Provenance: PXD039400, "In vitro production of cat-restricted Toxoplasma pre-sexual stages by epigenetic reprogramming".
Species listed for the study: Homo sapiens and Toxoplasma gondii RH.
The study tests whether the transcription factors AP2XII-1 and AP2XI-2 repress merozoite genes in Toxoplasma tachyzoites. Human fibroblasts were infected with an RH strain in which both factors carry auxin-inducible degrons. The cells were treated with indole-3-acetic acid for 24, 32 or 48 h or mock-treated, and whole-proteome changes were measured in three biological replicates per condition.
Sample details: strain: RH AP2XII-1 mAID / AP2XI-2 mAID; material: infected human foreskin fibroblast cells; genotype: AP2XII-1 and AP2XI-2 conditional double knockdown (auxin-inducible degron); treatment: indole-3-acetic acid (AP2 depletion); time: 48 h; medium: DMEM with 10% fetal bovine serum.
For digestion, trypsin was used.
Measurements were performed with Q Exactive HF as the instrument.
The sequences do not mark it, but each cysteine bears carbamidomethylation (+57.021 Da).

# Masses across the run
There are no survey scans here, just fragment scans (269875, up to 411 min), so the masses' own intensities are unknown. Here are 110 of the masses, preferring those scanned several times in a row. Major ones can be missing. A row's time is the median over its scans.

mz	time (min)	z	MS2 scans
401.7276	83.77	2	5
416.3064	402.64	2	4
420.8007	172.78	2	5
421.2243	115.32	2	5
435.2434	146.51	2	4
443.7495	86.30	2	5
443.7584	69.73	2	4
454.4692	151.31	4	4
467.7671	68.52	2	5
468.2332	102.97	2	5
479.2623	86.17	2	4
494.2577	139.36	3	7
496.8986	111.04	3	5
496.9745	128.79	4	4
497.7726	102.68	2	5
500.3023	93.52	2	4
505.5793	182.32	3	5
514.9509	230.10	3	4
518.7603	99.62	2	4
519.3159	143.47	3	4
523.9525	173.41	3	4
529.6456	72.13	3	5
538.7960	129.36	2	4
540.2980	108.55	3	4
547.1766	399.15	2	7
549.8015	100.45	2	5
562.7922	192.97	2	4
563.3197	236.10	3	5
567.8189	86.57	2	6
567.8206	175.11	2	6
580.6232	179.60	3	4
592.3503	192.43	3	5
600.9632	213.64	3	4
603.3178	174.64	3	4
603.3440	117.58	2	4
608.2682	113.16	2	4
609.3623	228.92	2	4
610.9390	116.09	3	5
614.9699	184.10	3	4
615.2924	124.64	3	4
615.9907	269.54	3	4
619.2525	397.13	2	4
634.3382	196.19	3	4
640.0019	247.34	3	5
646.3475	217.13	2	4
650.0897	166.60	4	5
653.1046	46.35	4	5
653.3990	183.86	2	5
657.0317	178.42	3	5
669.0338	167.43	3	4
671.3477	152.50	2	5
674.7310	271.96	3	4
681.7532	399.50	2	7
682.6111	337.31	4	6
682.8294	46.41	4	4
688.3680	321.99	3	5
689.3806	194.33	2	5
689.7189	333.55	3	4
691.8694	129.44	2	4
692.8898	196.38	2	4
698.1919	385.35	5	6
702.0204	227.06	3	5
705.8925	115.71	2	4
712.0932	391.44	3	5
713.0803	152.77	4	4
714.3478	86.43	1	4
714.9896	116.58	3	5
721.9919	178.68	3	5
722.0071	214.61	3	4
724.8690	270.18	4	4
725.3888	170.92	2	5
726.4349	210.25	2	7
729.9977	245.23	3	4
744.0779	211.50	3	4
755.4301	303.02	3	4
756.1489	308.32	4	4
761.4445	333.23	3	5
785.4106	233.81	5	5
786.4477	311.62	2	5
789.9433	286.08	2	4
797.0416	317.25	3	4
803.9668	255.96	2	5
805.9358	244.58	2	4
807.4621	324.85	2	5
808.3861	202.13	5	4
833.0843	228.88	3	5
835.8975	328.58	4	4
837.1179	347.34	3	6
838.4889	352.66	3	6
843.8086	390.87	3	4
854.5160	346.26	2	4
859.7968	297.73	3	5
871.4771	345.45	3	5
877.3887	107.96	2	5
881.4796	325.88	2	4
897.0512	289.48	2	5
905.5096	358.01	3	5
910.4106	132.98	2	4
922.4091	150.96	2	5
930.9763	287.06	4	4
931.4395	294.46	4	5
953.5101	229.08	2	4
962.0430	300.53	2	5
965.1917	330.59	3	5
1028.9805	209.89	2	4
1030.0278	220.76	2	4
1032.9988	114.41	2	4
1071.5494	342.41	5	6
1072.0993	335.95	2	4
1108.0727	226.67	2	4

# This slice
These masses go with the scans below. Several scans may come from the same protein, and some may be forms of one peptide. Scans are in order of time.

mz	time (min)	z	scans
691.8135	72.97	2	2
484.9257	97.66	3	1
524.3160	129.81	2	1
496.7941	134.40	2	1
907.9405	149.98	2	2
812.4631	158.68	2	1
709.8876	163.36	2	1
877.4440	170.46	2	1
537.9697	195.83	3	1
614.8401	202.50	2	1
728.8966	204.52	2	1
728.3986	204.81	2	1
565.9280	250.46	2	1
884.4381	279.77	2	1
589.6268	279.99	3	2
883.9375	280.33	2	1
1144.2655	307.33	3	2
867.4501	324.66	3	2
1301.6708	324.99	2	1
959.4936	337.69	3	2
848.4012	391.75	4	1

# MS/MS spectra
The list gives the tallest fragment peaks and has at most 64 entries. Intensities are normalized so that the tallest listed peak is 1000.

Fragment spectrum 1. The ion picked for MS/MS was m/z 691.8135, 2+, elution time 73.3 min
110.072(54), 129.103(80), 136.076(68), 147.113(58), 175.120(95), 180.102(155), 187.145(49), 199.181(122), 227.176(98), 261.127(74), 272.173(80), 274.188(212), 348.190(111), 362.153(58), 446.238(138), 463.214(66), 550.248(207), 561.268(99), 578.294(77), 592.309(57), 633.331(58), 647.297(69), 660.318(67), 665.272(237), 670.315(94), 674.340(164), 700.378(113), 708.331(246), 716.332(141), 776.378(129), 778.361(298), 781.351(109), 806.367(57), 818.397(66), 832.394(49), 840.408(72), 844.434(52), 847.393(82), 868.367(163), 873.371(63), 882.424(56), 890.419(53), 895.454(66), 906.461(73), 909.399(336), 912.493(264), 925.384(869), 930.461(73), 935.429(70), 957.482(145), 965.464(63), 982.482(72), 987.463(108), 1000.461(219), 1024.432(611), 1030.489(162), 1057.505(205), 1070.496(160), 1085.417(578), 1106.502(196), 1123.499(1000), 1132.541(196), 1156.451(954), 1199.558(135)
Labelled peaks: 175.120 is y1 +R; 274.188 is y2 +V; 446.238 is y4 +GD; 561.268 is y5 +D; 708.331 is y6 +F; 868.367 is y7 +C; 925.384 is y8 +G; 1085.417 is y9 +C; 1156.451 is y10 +A; 227.176 is b2 +LL; 199.181 is a2
Best candidate: LLACGCFDGDVR
ID confidence: 99%
Could also be: none found
Protein: WD domain, G-beta repeat-containing protein (TGRH88_049840, A0A7J6JXV9, Toxoplasma gondii)

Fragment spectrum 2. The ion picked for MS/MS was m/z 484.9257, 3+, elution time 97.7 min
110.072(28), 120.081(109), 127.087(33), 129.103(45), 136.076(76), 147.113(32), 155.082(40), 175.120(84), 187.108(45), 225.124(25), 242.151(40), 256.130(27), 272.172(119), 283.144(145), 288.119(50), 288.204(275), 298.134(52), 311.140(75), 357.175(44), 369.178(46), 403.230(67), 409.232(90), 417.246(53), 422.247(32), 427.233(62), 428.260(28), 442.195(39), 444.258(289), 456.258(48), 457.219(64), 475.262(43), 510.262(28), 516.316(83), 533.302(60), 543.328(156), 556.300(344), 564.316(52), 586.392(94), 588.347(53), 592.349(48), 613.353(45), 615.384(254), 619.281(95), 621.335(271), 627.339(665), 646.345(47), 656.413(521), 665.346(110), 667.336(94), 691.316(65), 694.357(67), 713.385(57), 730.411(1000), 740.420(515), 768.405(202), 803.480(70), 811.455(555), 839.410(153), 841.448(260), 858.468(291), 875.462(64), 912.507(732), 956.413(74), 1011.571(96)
Labelled peaks: 175.120 is y1 +R; 272.172 is y2 +P; 409.232 is y3 +H; 556.300 is y4 +F; 627.339 is y5 +A; 740.420 is y6 +L; 811.455 is y7 +A; 912.507 is y8 +T; 1011.571 is y9 +V; 155.082 is b2 +GP; 256.130 is b3 +T; 442.195 is b5 +AD; 127.087 is a2; 288.119 is TAD internal; 110.072 is immonium H; 120.081 is immonium F
Best candidate: GPTADVTALAFHPR
ID confidence: 99%
Could also be: none found
Protein: WD domain, G-beta repeat-containing protein (TGRH88_049840, A0A7J6JXV9, Toxoplasma gondii)
Probably mixed in: EAFGFIER (2+, m/z 484.75): 417.246 is y3; 564.316 is y4; 621.335 is y5; 768.405 is y6

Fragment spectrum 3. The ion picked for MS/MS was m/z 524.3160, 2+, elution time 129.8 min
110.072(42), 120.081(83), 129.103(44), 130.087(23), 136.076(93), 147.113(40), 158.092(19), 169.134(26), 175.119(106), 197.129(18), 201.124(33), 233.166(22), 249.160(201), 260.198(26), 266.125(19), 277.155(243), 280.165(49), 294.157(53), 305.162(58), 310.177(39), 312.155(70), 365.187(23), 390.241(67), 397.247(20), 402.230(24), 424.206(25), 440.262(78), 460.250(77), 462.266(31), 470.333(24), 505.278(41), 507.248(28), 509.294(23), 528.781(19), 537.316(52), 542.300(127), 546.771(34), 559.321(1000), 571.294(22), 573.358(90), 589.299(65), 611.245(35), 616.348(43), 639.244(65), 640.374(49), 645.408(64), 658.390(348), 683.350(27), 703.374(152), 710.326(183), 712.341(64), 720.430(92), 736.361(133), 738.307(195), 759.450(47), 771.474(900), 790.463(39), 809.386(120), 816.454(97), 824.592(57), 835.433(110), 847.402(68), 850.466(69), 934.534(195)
Labelled peaks: 175.119 is y1 +R; 462.266 is y4 +SLS; 559.321 is y5 +P; 280.165 is y5²⁺; 658.390 is y6 +V; 771.474 is y7 +L; 934.534 is y8 +Y; 277.155 is b2 +LY; 390.241 is b3 +L; 158.092 is y1-NH3; 542.300 is y5-NH3; 640.374 is y6-H2O; 249.160 is a2; 169.134 is VP-CO internal; 197.129 is VP internal; 201.124 is SL internal; 397.247 is LVPS internal; 136.076 is immonium Y
Best candidate: LYLVPSLSR
ID confidence: 99%
Could also be: none found
Protein: WD domain, G-beta repeat-containing protein (TGRH88_049840, A0A7J6JXV9, Toxoplasma gondii)

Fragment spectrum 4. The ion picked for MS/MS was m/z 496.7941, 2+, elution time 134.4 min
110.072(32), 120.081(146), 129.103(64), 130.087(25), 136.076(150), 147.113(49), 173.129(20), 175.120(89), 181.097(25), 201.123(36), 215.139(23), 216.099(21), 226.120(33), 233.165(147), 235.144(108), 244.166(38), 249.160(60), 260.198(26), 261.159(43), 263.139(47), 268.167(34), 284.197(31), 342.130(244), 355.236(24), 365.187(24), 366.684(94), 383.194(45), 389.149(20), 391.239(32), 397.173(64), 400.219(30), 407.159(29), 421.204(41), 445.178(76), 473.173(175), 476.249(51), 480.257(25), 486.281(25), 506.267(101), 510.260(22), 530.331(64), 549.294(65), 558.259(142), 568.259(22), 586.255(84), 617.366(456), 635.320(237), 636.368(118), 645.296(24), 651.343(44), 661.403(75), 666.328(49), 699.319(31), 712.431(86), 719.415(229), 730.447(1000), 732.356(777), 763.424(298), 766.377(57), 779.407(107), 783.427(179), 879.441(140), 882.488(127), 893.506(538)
Labelled peaks: 175.120 is y1 +R; 530.331 is y4 +LLE; 617.366 is y5 +S; 730.447 is y6 +L; 893.506 is y7 +Y; 263.139 is b2 +VY; 400.219 is y3-NH3; 712.431 is y6-H2O; 235.144 is a2; 136.076 is immonium Y
Best candidate: VYLSLLER
ID confidence: 99%
Could also be: none found
Protein: protein geranylgeranyltransferase type II (TGVEG_214170, V4YS82, Toxoplasma gondii)

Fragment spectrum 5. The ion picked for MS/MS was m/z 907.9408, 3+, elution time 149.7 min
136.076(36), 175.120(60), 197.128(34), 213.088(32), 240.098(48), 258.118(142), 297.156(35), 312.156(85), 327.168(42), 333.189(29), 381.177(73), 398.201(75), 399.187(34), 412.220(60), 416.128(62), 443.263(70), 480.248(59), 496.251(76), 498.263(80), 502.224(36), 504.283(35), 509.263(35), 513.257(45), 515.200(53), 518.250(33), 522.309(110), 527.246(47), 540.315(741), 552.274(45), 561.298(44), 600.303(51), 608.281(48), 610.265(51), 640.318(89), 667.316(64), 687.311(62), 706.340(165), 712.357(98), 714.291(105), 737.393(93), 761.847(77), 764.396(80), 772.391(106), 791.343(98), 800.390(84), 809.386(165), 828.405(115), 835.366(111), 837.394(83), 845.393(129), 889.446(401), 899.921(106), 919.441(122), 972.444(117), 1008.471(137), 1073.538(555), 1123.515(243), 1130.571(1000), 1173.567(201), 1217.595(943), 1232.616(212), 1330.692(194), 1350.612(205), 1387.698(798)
Labelled peaks: -
Best candidate: no reliable match

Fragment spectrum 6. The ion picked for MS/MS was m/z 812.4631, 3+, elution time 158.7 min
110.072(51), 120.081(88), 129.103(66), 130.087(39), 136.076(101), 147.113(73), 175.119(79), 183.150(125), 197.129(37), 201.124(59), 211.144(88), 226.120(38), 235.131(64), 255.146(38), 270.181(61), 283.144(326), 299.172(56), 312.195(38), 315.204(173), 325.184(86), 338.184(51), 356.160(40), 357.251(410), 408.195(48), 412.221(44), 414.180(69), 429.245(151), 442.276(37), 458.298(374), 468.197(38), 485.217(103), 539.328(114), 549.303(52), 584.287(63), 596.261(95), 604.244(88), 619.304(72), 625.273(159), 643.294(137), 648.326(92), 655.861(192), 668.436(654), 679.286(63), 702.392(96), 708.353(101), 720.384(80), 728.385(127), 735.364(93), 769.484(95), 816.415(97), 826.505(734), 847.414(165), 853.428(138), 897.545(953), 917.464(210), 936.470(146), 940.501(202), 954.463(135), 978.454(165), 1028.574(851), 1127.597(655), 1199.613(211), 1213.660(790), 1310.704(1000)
Labelled peaks: -
Best candidate: not identified
A peptide near this m/z would explain some peaks: ISLPGQMAGTPITPLK (2+, m/z 812.46): 147.113 is y1; 201.124 is b2; 357.251 is y3; 458.298 is y4; 668.436 is y6; 769.484 is y7; 826.505 is y8; 897.545 is y9; 1028.574 is y10; 1213.660 is y12

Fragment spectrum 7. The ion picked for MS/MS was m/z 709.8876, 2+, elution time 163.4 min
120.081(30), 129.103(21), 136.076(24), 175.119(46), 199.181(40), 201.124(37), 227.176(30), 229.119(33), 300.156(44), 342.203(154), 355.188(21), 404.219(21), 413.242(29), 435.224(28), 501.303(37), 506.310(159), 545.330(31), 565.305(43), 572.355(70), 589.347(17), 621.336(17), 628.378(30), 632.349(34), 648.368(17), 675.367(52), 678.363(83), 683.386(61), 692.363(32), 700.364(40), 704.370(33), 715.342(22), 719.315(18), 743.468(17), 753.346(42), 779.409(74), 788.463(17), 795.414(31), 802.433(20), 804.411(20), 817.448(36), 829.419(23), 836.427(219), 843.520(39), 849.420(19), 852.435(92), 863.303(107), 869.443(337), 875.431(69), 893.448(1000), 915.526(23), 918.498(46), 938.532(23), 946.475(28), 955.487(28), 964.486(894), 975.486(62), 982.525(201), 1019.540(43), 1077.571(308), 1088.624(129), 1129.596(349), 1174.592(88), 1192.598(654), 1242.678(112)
Labelled peaks: 175.119 is y1 +R; 506.310 is y4 +IAF; 621.336 is y5 +D; 678.363 is y6 +G; 779.409 is y7 +T; 836.427 is y8 +G; 893.448 is y9 +G; 964.486 is y10 +A; 1077.571 is y11 +L; 1192.598 is y12 +D; 227.176 is b2 +IL; 342.203 is b3 +D; 875.431 is y9-H2O; 946.475 is y10-H2O; 1174.592 is y12-H2O; 199.181 is a2; 201.124 is LD-CO internal; 229.119 is LD internal; 300.156 is DLA internal; 413.242 is LDLA internal; 120.081 is immonium F
Best candidate: ILDLAGGTGDIAFR
ID confidence: 99%
Could also be: none found
Protein: 2-methoxy-6-polyprenyl-1,4-benzoquinol methylase, mitochondrial (TGVEG_295690, V4Z9K7, Toxoplasma gondii)
Probably mixed in: QEEDSYEIFICHANVIR (3+, m/z 708.34): 572.355 is y5; 869.443 is y7; 982.525 is y8; 1129.596 is y9; 1242.678 is y10

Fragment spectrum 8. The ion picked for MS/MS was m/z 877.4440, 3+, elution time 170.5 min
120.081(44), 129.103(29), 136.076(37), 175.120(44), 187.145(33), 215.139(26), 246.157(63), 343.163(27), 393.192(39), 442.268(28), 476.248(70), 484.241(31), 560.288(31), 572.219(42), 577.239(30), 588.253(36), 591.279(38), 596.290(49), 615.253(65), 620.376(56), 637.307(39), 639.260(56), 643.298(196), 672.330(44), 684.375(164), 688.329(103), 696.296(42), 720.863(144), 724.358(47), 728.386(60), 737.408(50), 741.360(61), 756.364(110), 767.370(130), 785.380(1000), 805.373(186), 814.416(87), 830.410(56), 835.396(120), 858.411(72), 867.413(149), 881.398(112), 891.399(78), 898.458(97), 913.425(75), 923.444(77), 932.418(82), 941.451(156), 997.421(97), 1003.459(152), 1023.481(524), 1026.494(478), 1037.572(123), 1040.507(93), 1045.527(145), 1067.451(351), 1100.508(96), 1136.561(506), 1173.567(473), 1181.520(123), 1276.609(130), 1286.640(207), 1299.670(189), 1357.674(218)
Labelled peaks: 175.120 is y1 +R; 476.248 is y4 +AET; 591.279 is y5 +D; 688.329 is y6 +P; 785.380 is y7 +P; 393.192 is y7²⁺; 898.458 is y8 +L; 1045.527 is y9 +F; 830.410 is y15²⁺; 1286.640 is b13; 1357.674 is b14 +A; 767.370 is y7-H2O; 1040.507 is b11-H2O; 120.081 is immonium F
Best candidate: AVFVSAAHTSSVEAVEFLPPDAETR
ID confidence: 90%
Could also be: none found
Protein: WD domain, G-beta repeat-containing protein (TGRH88_049840, A0A7J6JXV9, Toxoplasma gondii)

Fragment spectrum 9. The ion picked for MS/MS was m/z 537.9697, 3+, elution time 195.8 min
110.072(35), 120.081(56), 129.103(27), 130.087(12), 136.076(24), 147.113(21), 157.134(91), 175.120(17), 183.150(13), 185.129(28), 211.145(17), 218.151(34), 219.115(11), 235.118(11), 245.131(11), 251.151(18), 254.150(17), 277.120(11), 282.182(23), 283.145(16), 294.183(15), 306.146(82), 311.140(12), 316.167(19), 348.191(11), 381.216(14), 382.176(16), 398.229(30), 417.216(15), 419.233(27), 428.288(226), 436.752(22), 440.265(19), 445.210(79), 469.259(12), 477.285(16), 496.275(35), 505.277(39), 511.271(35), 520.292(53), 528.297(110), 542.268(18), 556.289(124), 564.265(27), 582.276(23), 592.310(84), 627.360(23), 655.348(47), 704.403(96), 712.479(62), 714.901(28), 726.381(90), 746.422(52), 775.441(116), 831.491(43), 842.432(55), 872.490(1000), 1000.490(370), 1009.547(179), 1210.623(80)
Labelled peaks: 147.113 is y1 +K; 218.151 is y2 +A; 428.288 is y4 +PL; 704.403 is y6 +FE; 775.441 is y7 +A; 872.490 is y8 +P; 436.752 is y8²⁺; 1009.547 is y9 +H; 505.277 is y9²⁺; 185.129 is b2 +AL; 419.233 is b8²⁺; 528.297 is b10²⁺ +AF; 129.103 is y1-H2O; 130.087 is y1-NH3; 496.275 is y9-H2O²⁺; 254.150 is b3-H2O; 157.134 is a2; 183.150 is PL-CO internal; 211.145 is PL internal; 219.115 is AF internal; 235.118 is HP internal; 251.151 is LH internal; 277.120 is FE internal; 282.182 is PLA internal; 306.146 is SAF internal; 316.167 is PAF internal; 445.210 is PAFE internal; 469.259 is AFLH internal; 655.348 is PAFEPL internal; 110.072 is immonium H; 120.081 is immonium F
Best candidate: ALSAFLHPAFEPLAK
ID confidence: 99%
Could also be: none found
Protein: WD domain, G-beta repeat-containing protein (TGRH88_049840, A0A7J6JXV9, Toxoplasma gondii)

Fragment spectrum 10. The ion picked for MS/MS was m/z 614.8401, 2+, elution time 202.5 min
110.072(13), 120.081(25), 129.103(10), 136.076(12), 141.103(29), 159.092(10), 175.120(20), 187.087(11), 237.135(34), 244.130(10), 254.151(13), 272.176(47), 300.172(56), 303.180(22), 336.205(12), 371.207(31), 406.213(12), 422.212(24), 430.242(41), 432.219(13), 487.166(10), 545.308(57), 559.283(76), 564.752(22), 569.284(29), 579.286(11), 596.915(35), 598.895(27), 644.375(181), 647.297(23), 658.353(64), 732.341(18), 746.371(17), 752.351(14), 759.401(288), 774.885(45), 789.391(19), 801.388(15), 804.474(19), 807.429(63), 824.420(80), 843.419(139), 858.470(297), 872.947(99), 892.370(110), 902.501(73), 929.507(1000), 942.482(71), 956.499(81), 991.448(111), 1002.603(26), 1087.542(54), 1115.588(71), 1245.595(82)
Labelled peaks: 175.120 is y1 +R; 303.180 is y3 +GA; 432.219 is y4 +E; 545.308 is y5 +L; 644.375 is y6 +V; 759.401 is y7 +D; 858.470 is y8 +V; 929.507 is y9 +A; 1115.588 is y10 +W; 300.172 is b2 +LW; 371.207 is b3 +A; 272.176 is a2; 159.092 is immonium W
Best candidate: LWAVDVLEGAR
ID confidence: 99%
Could also be: none found
Protein: WD domain, G-beta repeat-containing protein (TGRH88_049840, A0A7J6JXV9, Toxoplasma gondii)

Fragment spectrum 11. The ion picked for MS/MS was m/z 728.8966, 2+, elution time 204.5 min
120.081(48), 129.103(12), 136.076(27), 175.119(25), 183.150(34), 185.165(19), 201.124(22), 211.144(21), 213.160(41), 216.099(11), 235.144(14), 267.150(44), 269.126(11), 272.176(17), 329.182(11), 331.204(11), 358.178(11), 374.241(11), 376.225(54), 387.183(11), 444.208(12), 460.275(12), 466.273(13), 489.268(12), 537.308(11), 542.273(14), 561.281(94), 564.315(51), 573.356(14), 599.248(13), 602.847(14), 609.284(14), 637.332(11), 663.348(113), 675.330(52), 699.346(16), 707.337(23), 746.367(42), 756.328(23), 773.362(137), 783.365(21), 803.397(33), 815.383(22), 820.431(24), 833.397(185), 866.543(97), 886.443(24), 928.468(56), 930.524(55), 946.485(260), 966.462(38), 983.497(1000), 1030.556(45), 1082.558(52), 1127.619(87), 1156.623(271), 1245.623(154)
Labelled peaks: 374.241 is y4; 489.268 is y5 +D; 675.330 is y7 +GE; 746.367 is y8 +A; 833.397 is y9 +S; 946.485 is y10 +L; 1156.623 is y12 +PI; 1082.558 is b10; 129.103 is y1-H2O; 815.383 is y9-H2O; 928.468 is y10-H2O; 663.348 is y13-NH3²⁺; 272.176 is a2; 216.099 is SAG internal; 329.182 is LSAG internal
Best candidate: LWPILSAGEDGLGK via the M+1 peak
ID confidence: 99%
Could also be: none found
Protein: WD domain, G-beta repeat-containing protein (TGRH88_049840, A0A7J6JXV9, Toxoplasma gondii)

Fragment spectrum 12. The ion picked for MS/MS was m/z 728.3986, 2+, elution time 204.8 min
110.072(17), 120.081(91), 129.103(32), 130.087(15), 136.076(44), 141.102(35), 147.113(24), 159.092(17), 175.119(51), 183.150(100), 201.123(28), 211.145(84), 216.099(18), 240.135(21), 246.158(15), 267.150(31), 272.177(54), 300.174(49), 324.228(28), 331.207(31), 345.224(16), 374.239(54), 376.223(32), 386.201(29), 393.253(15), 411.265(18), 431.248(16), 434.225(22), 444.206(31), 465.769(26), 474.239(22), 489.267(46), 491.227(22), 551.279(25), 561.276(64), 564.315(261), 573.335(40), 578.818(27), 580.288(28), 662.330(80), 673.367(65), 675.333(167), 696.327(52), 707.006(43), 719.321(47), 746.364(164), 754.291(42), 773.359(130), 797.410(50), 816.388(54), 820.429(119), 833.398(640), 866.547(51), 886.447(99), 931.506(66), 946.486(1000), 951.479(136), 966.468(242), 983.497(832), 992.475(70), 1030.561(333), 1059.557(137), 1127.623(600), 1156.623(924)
Labelled peaks: 147.113 is y1 +K; 374.239 is y4 +GLG; 489.267 is y5 +D; 675.333 is y7 +GE; 746.364 is y8 +A; 833.398 is y9 +S; 946.486 is y10 +L; 1059.557 is y11 +I; 1156.623 is y12 +P; 578.818 is y12²⁺; 300.174 is b2 +LW; 129.103 is y1-H2O; 130.087 is y1-NH3; 816.388 is y9-NH3; 272.177 is a2; 183.150 is PI-CO internal; 201.123 is LS internal; 211.145 is PI internal; 216.099 is SAG internal; 324.228 is PIL internal; 159.092 is immonium W
Best candidate: LWPILSAGEDGLGK
ID confidence: 99%
Could also be: none found
Protein: WD domain, G-beta repeat-containing protein (TGRH88_049840, A0A7J6JXV9, Toxoplasma gondii)
Probably mixed in: LVYVPLPDWEAR (2+, m/z 729.40): 175.119 is y1; 246.158 is y2; 376.223 is b3; 561.276 is y4; 773.359 is y6; 886.447 is y7; 983.497 is y8

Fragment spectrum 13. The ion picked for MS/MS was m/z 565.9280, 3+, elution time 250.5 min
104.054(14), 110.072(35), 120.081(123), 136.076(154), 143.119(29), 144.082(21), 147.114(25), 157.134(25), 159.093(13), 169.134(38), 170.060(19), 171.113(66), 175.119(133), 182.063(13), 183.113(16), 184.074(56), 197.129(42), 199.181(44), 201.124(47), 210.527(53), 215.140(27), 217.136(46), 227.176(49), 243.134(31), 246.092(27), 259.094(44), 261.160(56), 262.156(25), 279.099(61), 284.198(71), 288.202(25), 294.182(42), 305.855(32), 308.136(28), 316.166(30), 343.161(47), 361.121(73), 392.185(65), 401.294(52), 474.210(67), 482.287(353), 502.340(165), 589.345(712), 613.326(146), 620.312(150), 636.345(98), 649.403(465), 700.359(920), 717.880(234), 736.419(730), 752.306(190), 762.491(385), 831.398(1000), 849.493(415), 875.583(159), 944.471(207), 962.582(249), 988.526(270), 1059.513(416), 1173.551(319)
Labelled peaks: 175.119 is y1 +R; 482.287 is y4 +GLH; 613.326 is y5 +M; 700.359 is y6 +S; 831.398 is y7 +M; 944.471 is y8 +L; 1059.513 is y9 +D; 1173.551 is y10 +N; 279.099 is b2 +YD; 392.185 is b3 +L; 752.306 is b6 +MND; 246.092 is MN internal; 343.161 is NDL internal; 361.121 is MND internal; 104.054 is immonium M; 110.072 is immonium H; 136.076 is immonium Y
Best candidate: YDLMNDLMSMGLHR
ID confidence: 99%
Could also be: none found
Protein: 2-methoxy-6-polyprenyl-1,4-benzoquinol methylase, mitochondrial (TGVEG_295690, V4Z9K7, Toxoplasma gondii)
Probably mixed in: AVLLFPAFVR (2+, m/z 566.85): 171.113 is b2; 284.198 is b3; 589.345 is y5; 736.419 is y6; 962.582 is y8

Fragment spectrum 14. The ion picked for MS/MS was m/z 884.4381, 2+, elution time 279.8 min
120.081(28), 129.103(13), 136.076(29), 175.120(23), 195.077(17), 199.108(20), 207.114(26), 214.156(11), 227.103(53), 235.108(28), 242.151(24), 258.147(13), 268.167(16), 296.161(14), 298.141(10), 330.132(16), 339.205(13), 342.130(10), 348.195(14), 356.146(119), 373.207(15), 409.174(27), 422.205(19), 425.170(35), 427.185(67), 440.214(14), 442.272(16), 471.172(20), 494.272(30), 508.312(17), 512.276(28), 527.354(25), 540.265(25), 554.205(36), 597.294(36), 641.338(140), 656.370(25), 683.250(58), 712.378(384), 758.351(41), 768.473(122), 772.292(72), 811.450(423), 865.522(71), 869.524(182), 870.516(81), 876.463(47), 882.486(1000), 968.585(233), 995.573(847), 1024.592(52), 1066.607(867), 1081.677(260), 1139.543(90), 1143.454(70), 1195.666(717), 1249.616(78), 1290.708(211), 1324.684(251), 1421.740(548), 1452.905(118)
Labelled peaks: 175.120 is y1 +R; 494.272 is y4 +FAT; 641.338 is y5 +F; 712.378 is y6 +A; 811.450 is y7 +V; 882.486 is y8 +A; 995.573 is y9 +L; 1066.607 is y10 +A; 1195.666 is y11 +E; 1324.684 is y12 +E; 1421.740 is y13 +P; 772.292 is b7; 425.170 is b4-H2O; 554.205 is b5-H2O; 683.250 is b6-H2O; 199.108 is PE-CO internal; 227.103 is PE internal; 242.151 is AVA internal; 330.132 is EEA internal; 342.130 is DPE internal; 356.146 is PEE internal; 427.185 is PEEA internal; 471.172 is DPEE internal; 540.265 is PEEAL internal; 120.081 is immonium F
Best candidate: ETDPEEALAVAFFATR via the M+1 peak
ID confidence: 99%
Could also be: none found
Protein: WD domain, G-beta repeat-containing protein (TGRH88_049840, A0A7J6JXV9, Toxoplasma gondii)

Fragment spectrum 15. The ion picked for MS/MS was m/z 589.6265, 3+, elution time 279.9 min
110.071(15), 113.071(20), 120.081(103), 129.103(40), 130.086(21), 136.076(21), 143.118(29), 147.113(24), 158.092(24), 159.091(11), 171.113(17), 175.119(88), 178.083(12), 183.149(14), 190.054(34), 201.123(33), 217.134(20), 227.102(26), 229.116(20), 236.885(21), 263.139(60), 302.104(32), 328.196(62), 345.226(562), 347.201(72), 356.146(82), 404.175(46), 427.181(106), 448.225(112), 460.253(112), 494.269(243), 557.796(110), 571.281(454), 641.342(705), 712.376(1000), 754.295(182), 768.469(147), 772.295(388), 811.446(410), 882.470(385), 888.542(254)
Labelled peaks: 175.119 is y1 +R; 347.201 is y3 +AT; 494.269 is y4 +F; 641.342 is y5 +F; 712.376 is y6 +A; 811.446 is y7 +V; 882.470 is y8 +A; 772.295 is b7; 158.092 is y1-NH3; 754.295 is b7-H2O; 143.118 is AV-CO internal; 171.113 is AV internal; 227.102 is PE internal; 356.146 is PEE internal; 427.181 is PEEA internal; 120.081 is immonium F
Best candidate: ETDPEEALAVAFFATR
ID confidence: 99%
Could also be: none found
Protein: WD domain, G-beta repeat-containing protein (TGRH88_049840, A0A7J6JXV9, Toxoplasma gondii)

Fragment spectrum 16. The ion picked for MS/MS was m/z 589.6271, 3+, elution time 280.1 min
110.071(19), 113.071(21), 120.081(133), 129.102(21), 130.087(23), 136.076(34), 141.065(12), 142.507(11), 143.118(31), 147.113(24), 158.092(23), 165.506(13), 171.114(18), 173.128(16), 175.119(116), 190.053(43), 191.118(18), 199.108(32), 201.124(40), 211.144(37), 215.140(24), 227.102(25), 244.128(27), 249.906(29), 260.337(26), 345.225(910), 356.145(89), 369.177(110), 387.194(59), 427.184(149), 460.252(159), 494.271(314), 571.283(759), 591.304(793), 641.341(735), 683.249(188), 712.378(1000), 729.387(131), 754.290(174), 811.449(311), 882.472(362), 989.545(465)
Same precursor as scan 15 and at about the same time. The peaks in common include scan 15's y1, y4, y5, y6, y7 and y8.
Labelled peaks: 175.119 is y1 +R; 494.271 is y4 +FAT; 641.341 is y5 +F; 712.378 is y6 +A; 811.449 is y7 +V; 882.472 is y8 +A; 158.092 is y1-NH3; 683.249 is b6-H2O; 754.290 is b7-H2O; 143.118 is AV-CO internal; 171.114 is AV internal; 199.108 is PE-CO internal; 227.102 is PE internal; 356.145 is PEE internal; 427.184 is PEEA internal; 120.081 is immonium F
Best candidate: ETDPEEALAVAFFATR
ID confidence: 90%
Could also be: none found
Protein: WD domain, G-beta repeat-containing protein (TGRH88_049840, A0A7J6JXV9, Toxoplasma gondii)

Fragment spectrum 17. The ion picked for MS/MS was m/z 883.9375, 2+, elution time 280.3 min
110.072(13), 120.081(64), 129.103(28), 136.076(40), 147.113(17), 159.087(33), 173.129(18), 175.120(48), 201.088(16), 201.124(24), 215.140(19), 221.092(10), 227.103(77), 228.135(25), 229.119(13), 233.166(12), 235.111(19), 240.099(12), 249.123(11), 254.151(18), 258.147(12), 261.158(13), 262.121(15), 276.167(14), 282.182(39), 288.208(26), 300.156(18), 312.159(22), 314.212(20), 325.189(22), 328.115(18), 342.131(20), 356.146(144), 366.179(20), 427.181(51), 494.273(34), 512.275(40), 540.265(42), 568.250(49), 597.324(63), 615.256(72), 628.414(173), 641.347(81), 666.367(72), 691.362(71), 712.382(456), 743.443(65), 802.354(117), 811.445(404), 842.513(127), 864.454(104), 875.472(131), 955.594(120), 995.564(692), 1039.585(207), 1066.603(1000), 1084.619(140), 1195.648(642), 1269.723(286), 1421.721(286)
The same neutral mass as scan 16, at another charge and at about the same time. Shared peaks include that scan's y1, y4, y5, y6 and y7.
Labelled peaks: 175.120 is y1 +R; 276.167 is y2 +T; 494.273 is y4 +FA; 641.347 is y5 +F; 712.382 is y6 +A; 811.445 is y7 +V; 995.564 is y9 +LA; 1066.603 is y10 +A; 1195.648 is y11 +E; 1421.721 is y13 +PE; 328.115 is b3-H2O; 201.088 is EA internal; 227.103 is PE internal; 342.131 is DPE internal; 356.146 is PEE internal; 366.179 is AFF internal; 427.181 is PEEA internal; 540.265 is PEEAL internal; 120.081 is immonium F
Best candidate: ETDPEEALAVAFFATR
ID confidence: 99%
Could also be: none found
Protein: WD domain, G-beta repeat-containing protein (TGRH88_049840, A0A7J6JXV9, Toxoplasma gondii)

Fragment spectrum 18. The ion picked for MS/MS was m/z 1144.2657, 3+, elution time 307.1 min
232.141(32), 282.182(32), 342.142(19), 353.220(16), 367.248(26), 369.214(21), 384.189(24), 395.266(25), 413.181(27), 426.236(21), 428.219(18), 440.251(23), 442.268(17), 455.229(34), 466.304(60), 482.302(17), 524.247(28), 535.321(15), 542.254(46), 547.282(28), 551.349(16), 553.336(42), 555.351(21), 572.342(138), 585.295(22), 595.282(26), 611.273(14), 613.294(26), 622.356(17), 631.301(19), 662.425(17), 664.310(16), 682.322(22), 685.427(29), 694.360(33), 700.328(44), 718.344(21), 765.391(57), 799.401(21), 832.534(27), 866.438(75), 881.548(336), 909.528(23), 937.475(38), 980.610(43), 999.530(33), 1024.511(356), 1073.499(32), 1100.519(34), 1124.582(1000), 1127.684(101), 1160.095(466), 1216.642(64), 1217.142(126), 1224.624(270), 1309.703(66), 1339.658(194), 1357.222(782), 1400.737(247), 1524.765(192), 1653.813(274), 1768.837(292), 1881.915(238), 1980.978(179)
Labelled peaks: 232.141 is y2 +GR; 547.282 is y5 +SLD; 694.360 is y6 +F; 765.391 is y7 +A; 866.438 is y8 +T; 937.475 is y9 +A; 1024.511 is y10 +S; 1224.624 is y12 +TV; 1339.658 is y13 +D; 1524.765 is y15 +GK; 1653.813 is y16 +E; 1768.837 is y17 +D; 1881.915 is y18 +L; 1980.978 is y19 +V; 1124.582 is y22²⁺ +PVA; 1160.095 is y23²⁺ +A; 1216.642 is y24²⁺ +L; 1357.222 is y27²⁺ +PAL; 1400.737 is y28²⁺ +S; 631.301 is b8; 718.344 is b9 +S; 999.530 is b12 +PAL; 384.189 is b5-H2O; 455.229 is b6-H2O; 542.254 is b7-H2O; 613.294 is b8-H2O; 700.328 is b9-H2O; 282.182 is PAL internal; 369.214 is SPAL internal; 395.266 is PALL internal; 466.304 is PALLA internal; 1217.142 is y24²⁺ 13C
Best candidate: SLSGGASASPALLAPVAVLDEGKDTVSATAFSLDGR
ID confidence: 99%
Could also be: none found
Protein: WD domain, G-beta repeat-containing protein (TGRH88_049840, A0A7J6JXV9, Toxoplasma gondii)

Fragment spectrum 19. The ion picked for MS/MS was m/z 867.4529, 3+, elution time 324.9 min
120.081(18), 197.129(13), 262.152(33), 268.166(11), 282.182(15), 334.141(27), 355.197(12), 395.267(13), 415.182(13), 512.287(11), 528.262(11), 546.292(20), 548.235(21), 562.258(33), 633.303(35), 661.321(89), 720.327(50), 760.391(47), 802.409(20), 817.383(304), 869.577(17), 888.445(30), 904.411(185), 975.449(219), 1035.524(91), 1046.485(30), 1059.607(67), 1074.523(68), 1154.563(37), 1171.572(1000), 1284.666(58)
Labelled peaks: 262.152 is y2 +SR; 562.258 is y6; 633.303 is y7 +A; 720.327 is y8 +S; 817.383 is y9 +P; 904.411 is y10 +S; 975.449 is y11 +A; 1074.523 is y12 +V; 1171.572 is y13 +P; 1284.666 is y14 +L; 334.141 is b3 +DAF; 548.235 is b5 +VD; 661.321 is b6 +L; 760.391 is b7 +V; 888.445 is b8 +Q; 1035.524 is b9 +F; 1154.563 is y13-NH3; 197.129 is PV internal; 268.166 is PVA internal; 282.182 is PAL internal; 355.197 is PVAS internal; 395.267 is PALL internal; 120.081 is immonium F
Best candidate: DAFVDLVQFPALLPVASPSAGGADSR
ID confidence: 99%
Could also be: none found
Protein: 2-methoxy-6-polyprenyl-1,4-benzoquinol methylase, mitochondrial (TGVEG_295690, V4Z9K7, Toxoplasma gondii)

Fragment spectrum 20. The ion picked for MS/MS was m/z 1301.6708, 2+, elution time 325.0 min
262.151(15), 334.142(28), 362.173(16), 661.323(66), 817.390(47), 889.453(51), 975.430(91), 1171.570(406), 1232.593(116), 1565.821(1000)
Labelled peaks: 262.151 is y2 +SR; 817.390 is y9; 975.430 is y11 +AS; 1171.570 is y13 +PV; 1565.821 is y17; 334.142 is b3 +DAF; 661.323 is b6 +VDL; 362.173 is FVD internal
Best candidate: DAFVDLVQFPALLPVASPSAGGADSR via the M+2 peak
ID confidence: 55%
Could also be: DAFVDLVQ(deam)FPALLPVASPSAGGADSR via the M+1 peak (confidence 35%)
Protein: 2-methoxy-6-polyprenyl-1,4-benzoquinol methylase, mitochondrial (TGVEG_295690, V4Z9K7, Toxoplasma gondii)

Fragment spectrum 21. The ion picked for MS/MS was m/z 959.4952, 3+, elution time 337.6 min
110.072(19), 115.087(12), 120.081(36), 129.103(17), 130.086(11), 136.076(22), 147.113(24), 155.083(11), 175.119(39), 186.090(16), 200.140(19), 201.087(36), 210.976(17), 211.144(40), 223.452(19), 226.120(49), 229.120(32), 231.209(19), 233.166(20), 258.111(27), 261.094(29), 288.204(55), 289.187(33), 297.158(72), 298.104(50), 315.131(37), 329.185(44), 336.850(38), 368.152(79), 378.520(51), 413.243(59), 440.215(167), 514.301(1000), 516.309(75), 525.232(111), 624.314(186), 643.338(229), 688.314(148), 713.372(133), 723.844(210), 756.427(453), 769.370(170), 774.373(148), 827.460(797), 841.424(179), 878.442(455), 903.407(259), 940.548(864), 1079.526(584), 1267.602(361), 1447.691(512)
Labelled peaks: 147.113 is y1 +K; 289.187 is y3 +AA; 514.301 is y5 +PQ; 643.338 is y6 +E; 756.427 is y7 +L; 827.460 is y8 +A; 940.548 is y9 +L; 186.090 is b2 +QG; 315.131 is b3 +E; 129.103 is y1-H2O; 130.086 is y1-NH3; 200.140 is y2-H2O; 298.104 is b3-NH3; 525.232 is b6-NH3; 723.844 is b15-H2O²⁺; 201.087 is EA internal; 226.120 is PQ internal; 258.111 is GEA internal; 297.158 is PQA internal; 329.185 is TGAV internal; 110.072 is immonium H
Best candidate: QGEAVGVWAAHETGAVMELLALEPQAAK
ID confidence: 90%
Could also be: none found
Protein: WD domain, G-beta repeat-containing protein (TGRH88_049840, A0A7J6JXV9, Toxoplasma gondii)

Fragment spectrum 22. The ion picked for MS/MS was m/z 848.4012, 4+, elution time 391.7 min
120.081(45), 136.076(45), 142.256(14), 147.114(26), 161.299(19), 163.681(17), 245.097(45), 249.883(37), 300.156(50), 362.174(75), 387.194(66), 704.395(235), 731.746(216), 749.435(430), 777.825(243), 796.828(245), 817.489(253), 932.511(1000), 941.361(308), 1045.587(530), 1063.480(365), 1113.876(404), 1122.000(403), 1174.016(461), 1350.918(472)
Labelled peaks: -
Best candidate: unassigned

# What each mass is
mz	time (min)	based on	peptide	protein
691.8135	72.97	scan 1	LLACGCFDGDVR	WD domain, G-beta repeat-containing protein (A0A7J6JXV9)
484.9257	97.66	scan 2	GPTADVTALAFHPR	WD domain, G-beta repeat-containing protein (A0A7J6JXV9)
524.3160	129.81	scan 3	LYLVPSLSR	WD domain, G-beta repeat-containing protein (A0A7J6JXV9)
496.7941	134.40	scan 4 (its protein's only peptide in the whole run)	VYLSLLER	protein geranylgeranyltransferase type II (V4YS82) (rests on one peptide)
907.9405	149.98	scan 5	unassigned	-
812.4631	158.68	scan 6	unassigned	-
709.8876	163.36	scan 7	ILDLAGGTGDIAFR	2-methoxy-6-polyprenyl-1,4-benzoquinol methylase, mitochondrial (V4Z9K7)
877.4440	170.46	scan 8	AVFVSAAHTSSVEAVEFLPPDAETR	WD domain, G-beta repeat-containing protein (A0A7J6JXV9)
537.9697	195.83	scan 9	ALSAFLHPAFEPLAK	WD domain, G-beta repeat-containing protein (A0A7J6JXV9)
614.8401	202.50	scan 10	LWAVDVLEGAR	WD domain, G-beta repeat-containing protein (A0A7J6JXV9)
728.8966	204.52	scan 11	LWPILSAGEDGLGK via the M+1 peak	WD domain, G-beta repeat-containing protein (A0A7J6JXV9)
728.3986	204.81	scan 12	LWPILSAGEDGLGK	WD domain, G-beta repeat-containing protein (A0A7J6JXV9)
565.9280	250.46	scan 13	YDLMNDLMSMGLHR	2-methoxy-6-polyprenyl-1,4-benzoquinol methylase, mitochondrial (V4Z9K7)
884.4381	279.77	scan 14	ETDPEEALAVAFFATR via the M+1 peak	WD domain, G-beta repeat-containing protein (A0A7J6JXV9)
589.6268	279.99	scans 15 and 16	ETDPEEALAVAFFATR	WD domain, G-beta repeat-containing protein (A0A7J6JXV9)
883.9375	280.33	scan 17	ETDPEEALAVAFFATR	WD domain, G-beta repeat-containing protein (A0A7J6JXV9)
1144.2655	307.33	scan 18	SLSGGASASPALLAPVAVLDEGKDTVSATAFSLDGR	WD domain, G-beta repeat-containing protein (A0A7J6JXV9)
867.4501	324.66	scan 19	DAFVDLVQFPALLPVASPSAGGADSR	2-methoxy-6-polyprenyl-1,4-benzoquinol methylase, mitochondrial (V4Z9K7)
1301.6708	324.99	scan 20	DAFVDLVQFPALLPVASPSAGGADSR via the M+2 peak (uncertain)	2-methoxy-6-polyprenyl-1,4-benzoquinol methylase, mitochondrial (V4Z9K7)
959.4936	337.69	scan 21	QGEAVGVWAAHETGAVMELLALEPQAAK	WD domain, G-beta repeat-containing protein (A0A7J6JXV9)
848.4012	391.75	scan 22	unassigned	-

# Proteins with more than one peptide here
- Scans 1, 2, 3, 8, 9, 10, 11, 12, 14, 15, 16, 17, 18 and 21: 10 peptides of WD domain, G-beta repeat-containing protein (TGRH88_049840, A0A7J6JXV9, Toxoplasma gondii). These scans cover residues 176-232, 285-298, 373-387, 476-516, 659-686 and 701-725 of its 733 residues.
- Scans 7, 13, 19 and 20: 3 peptides of 2-methoxy-6-polyprenyl-1,4-benzoquinol methylase, mitochondrial (TGVEG_295690, V4Z9K7, Toxoplasma gondii). These scans cover residues 211-224, 228-253 and 257-270 of its 541 residues.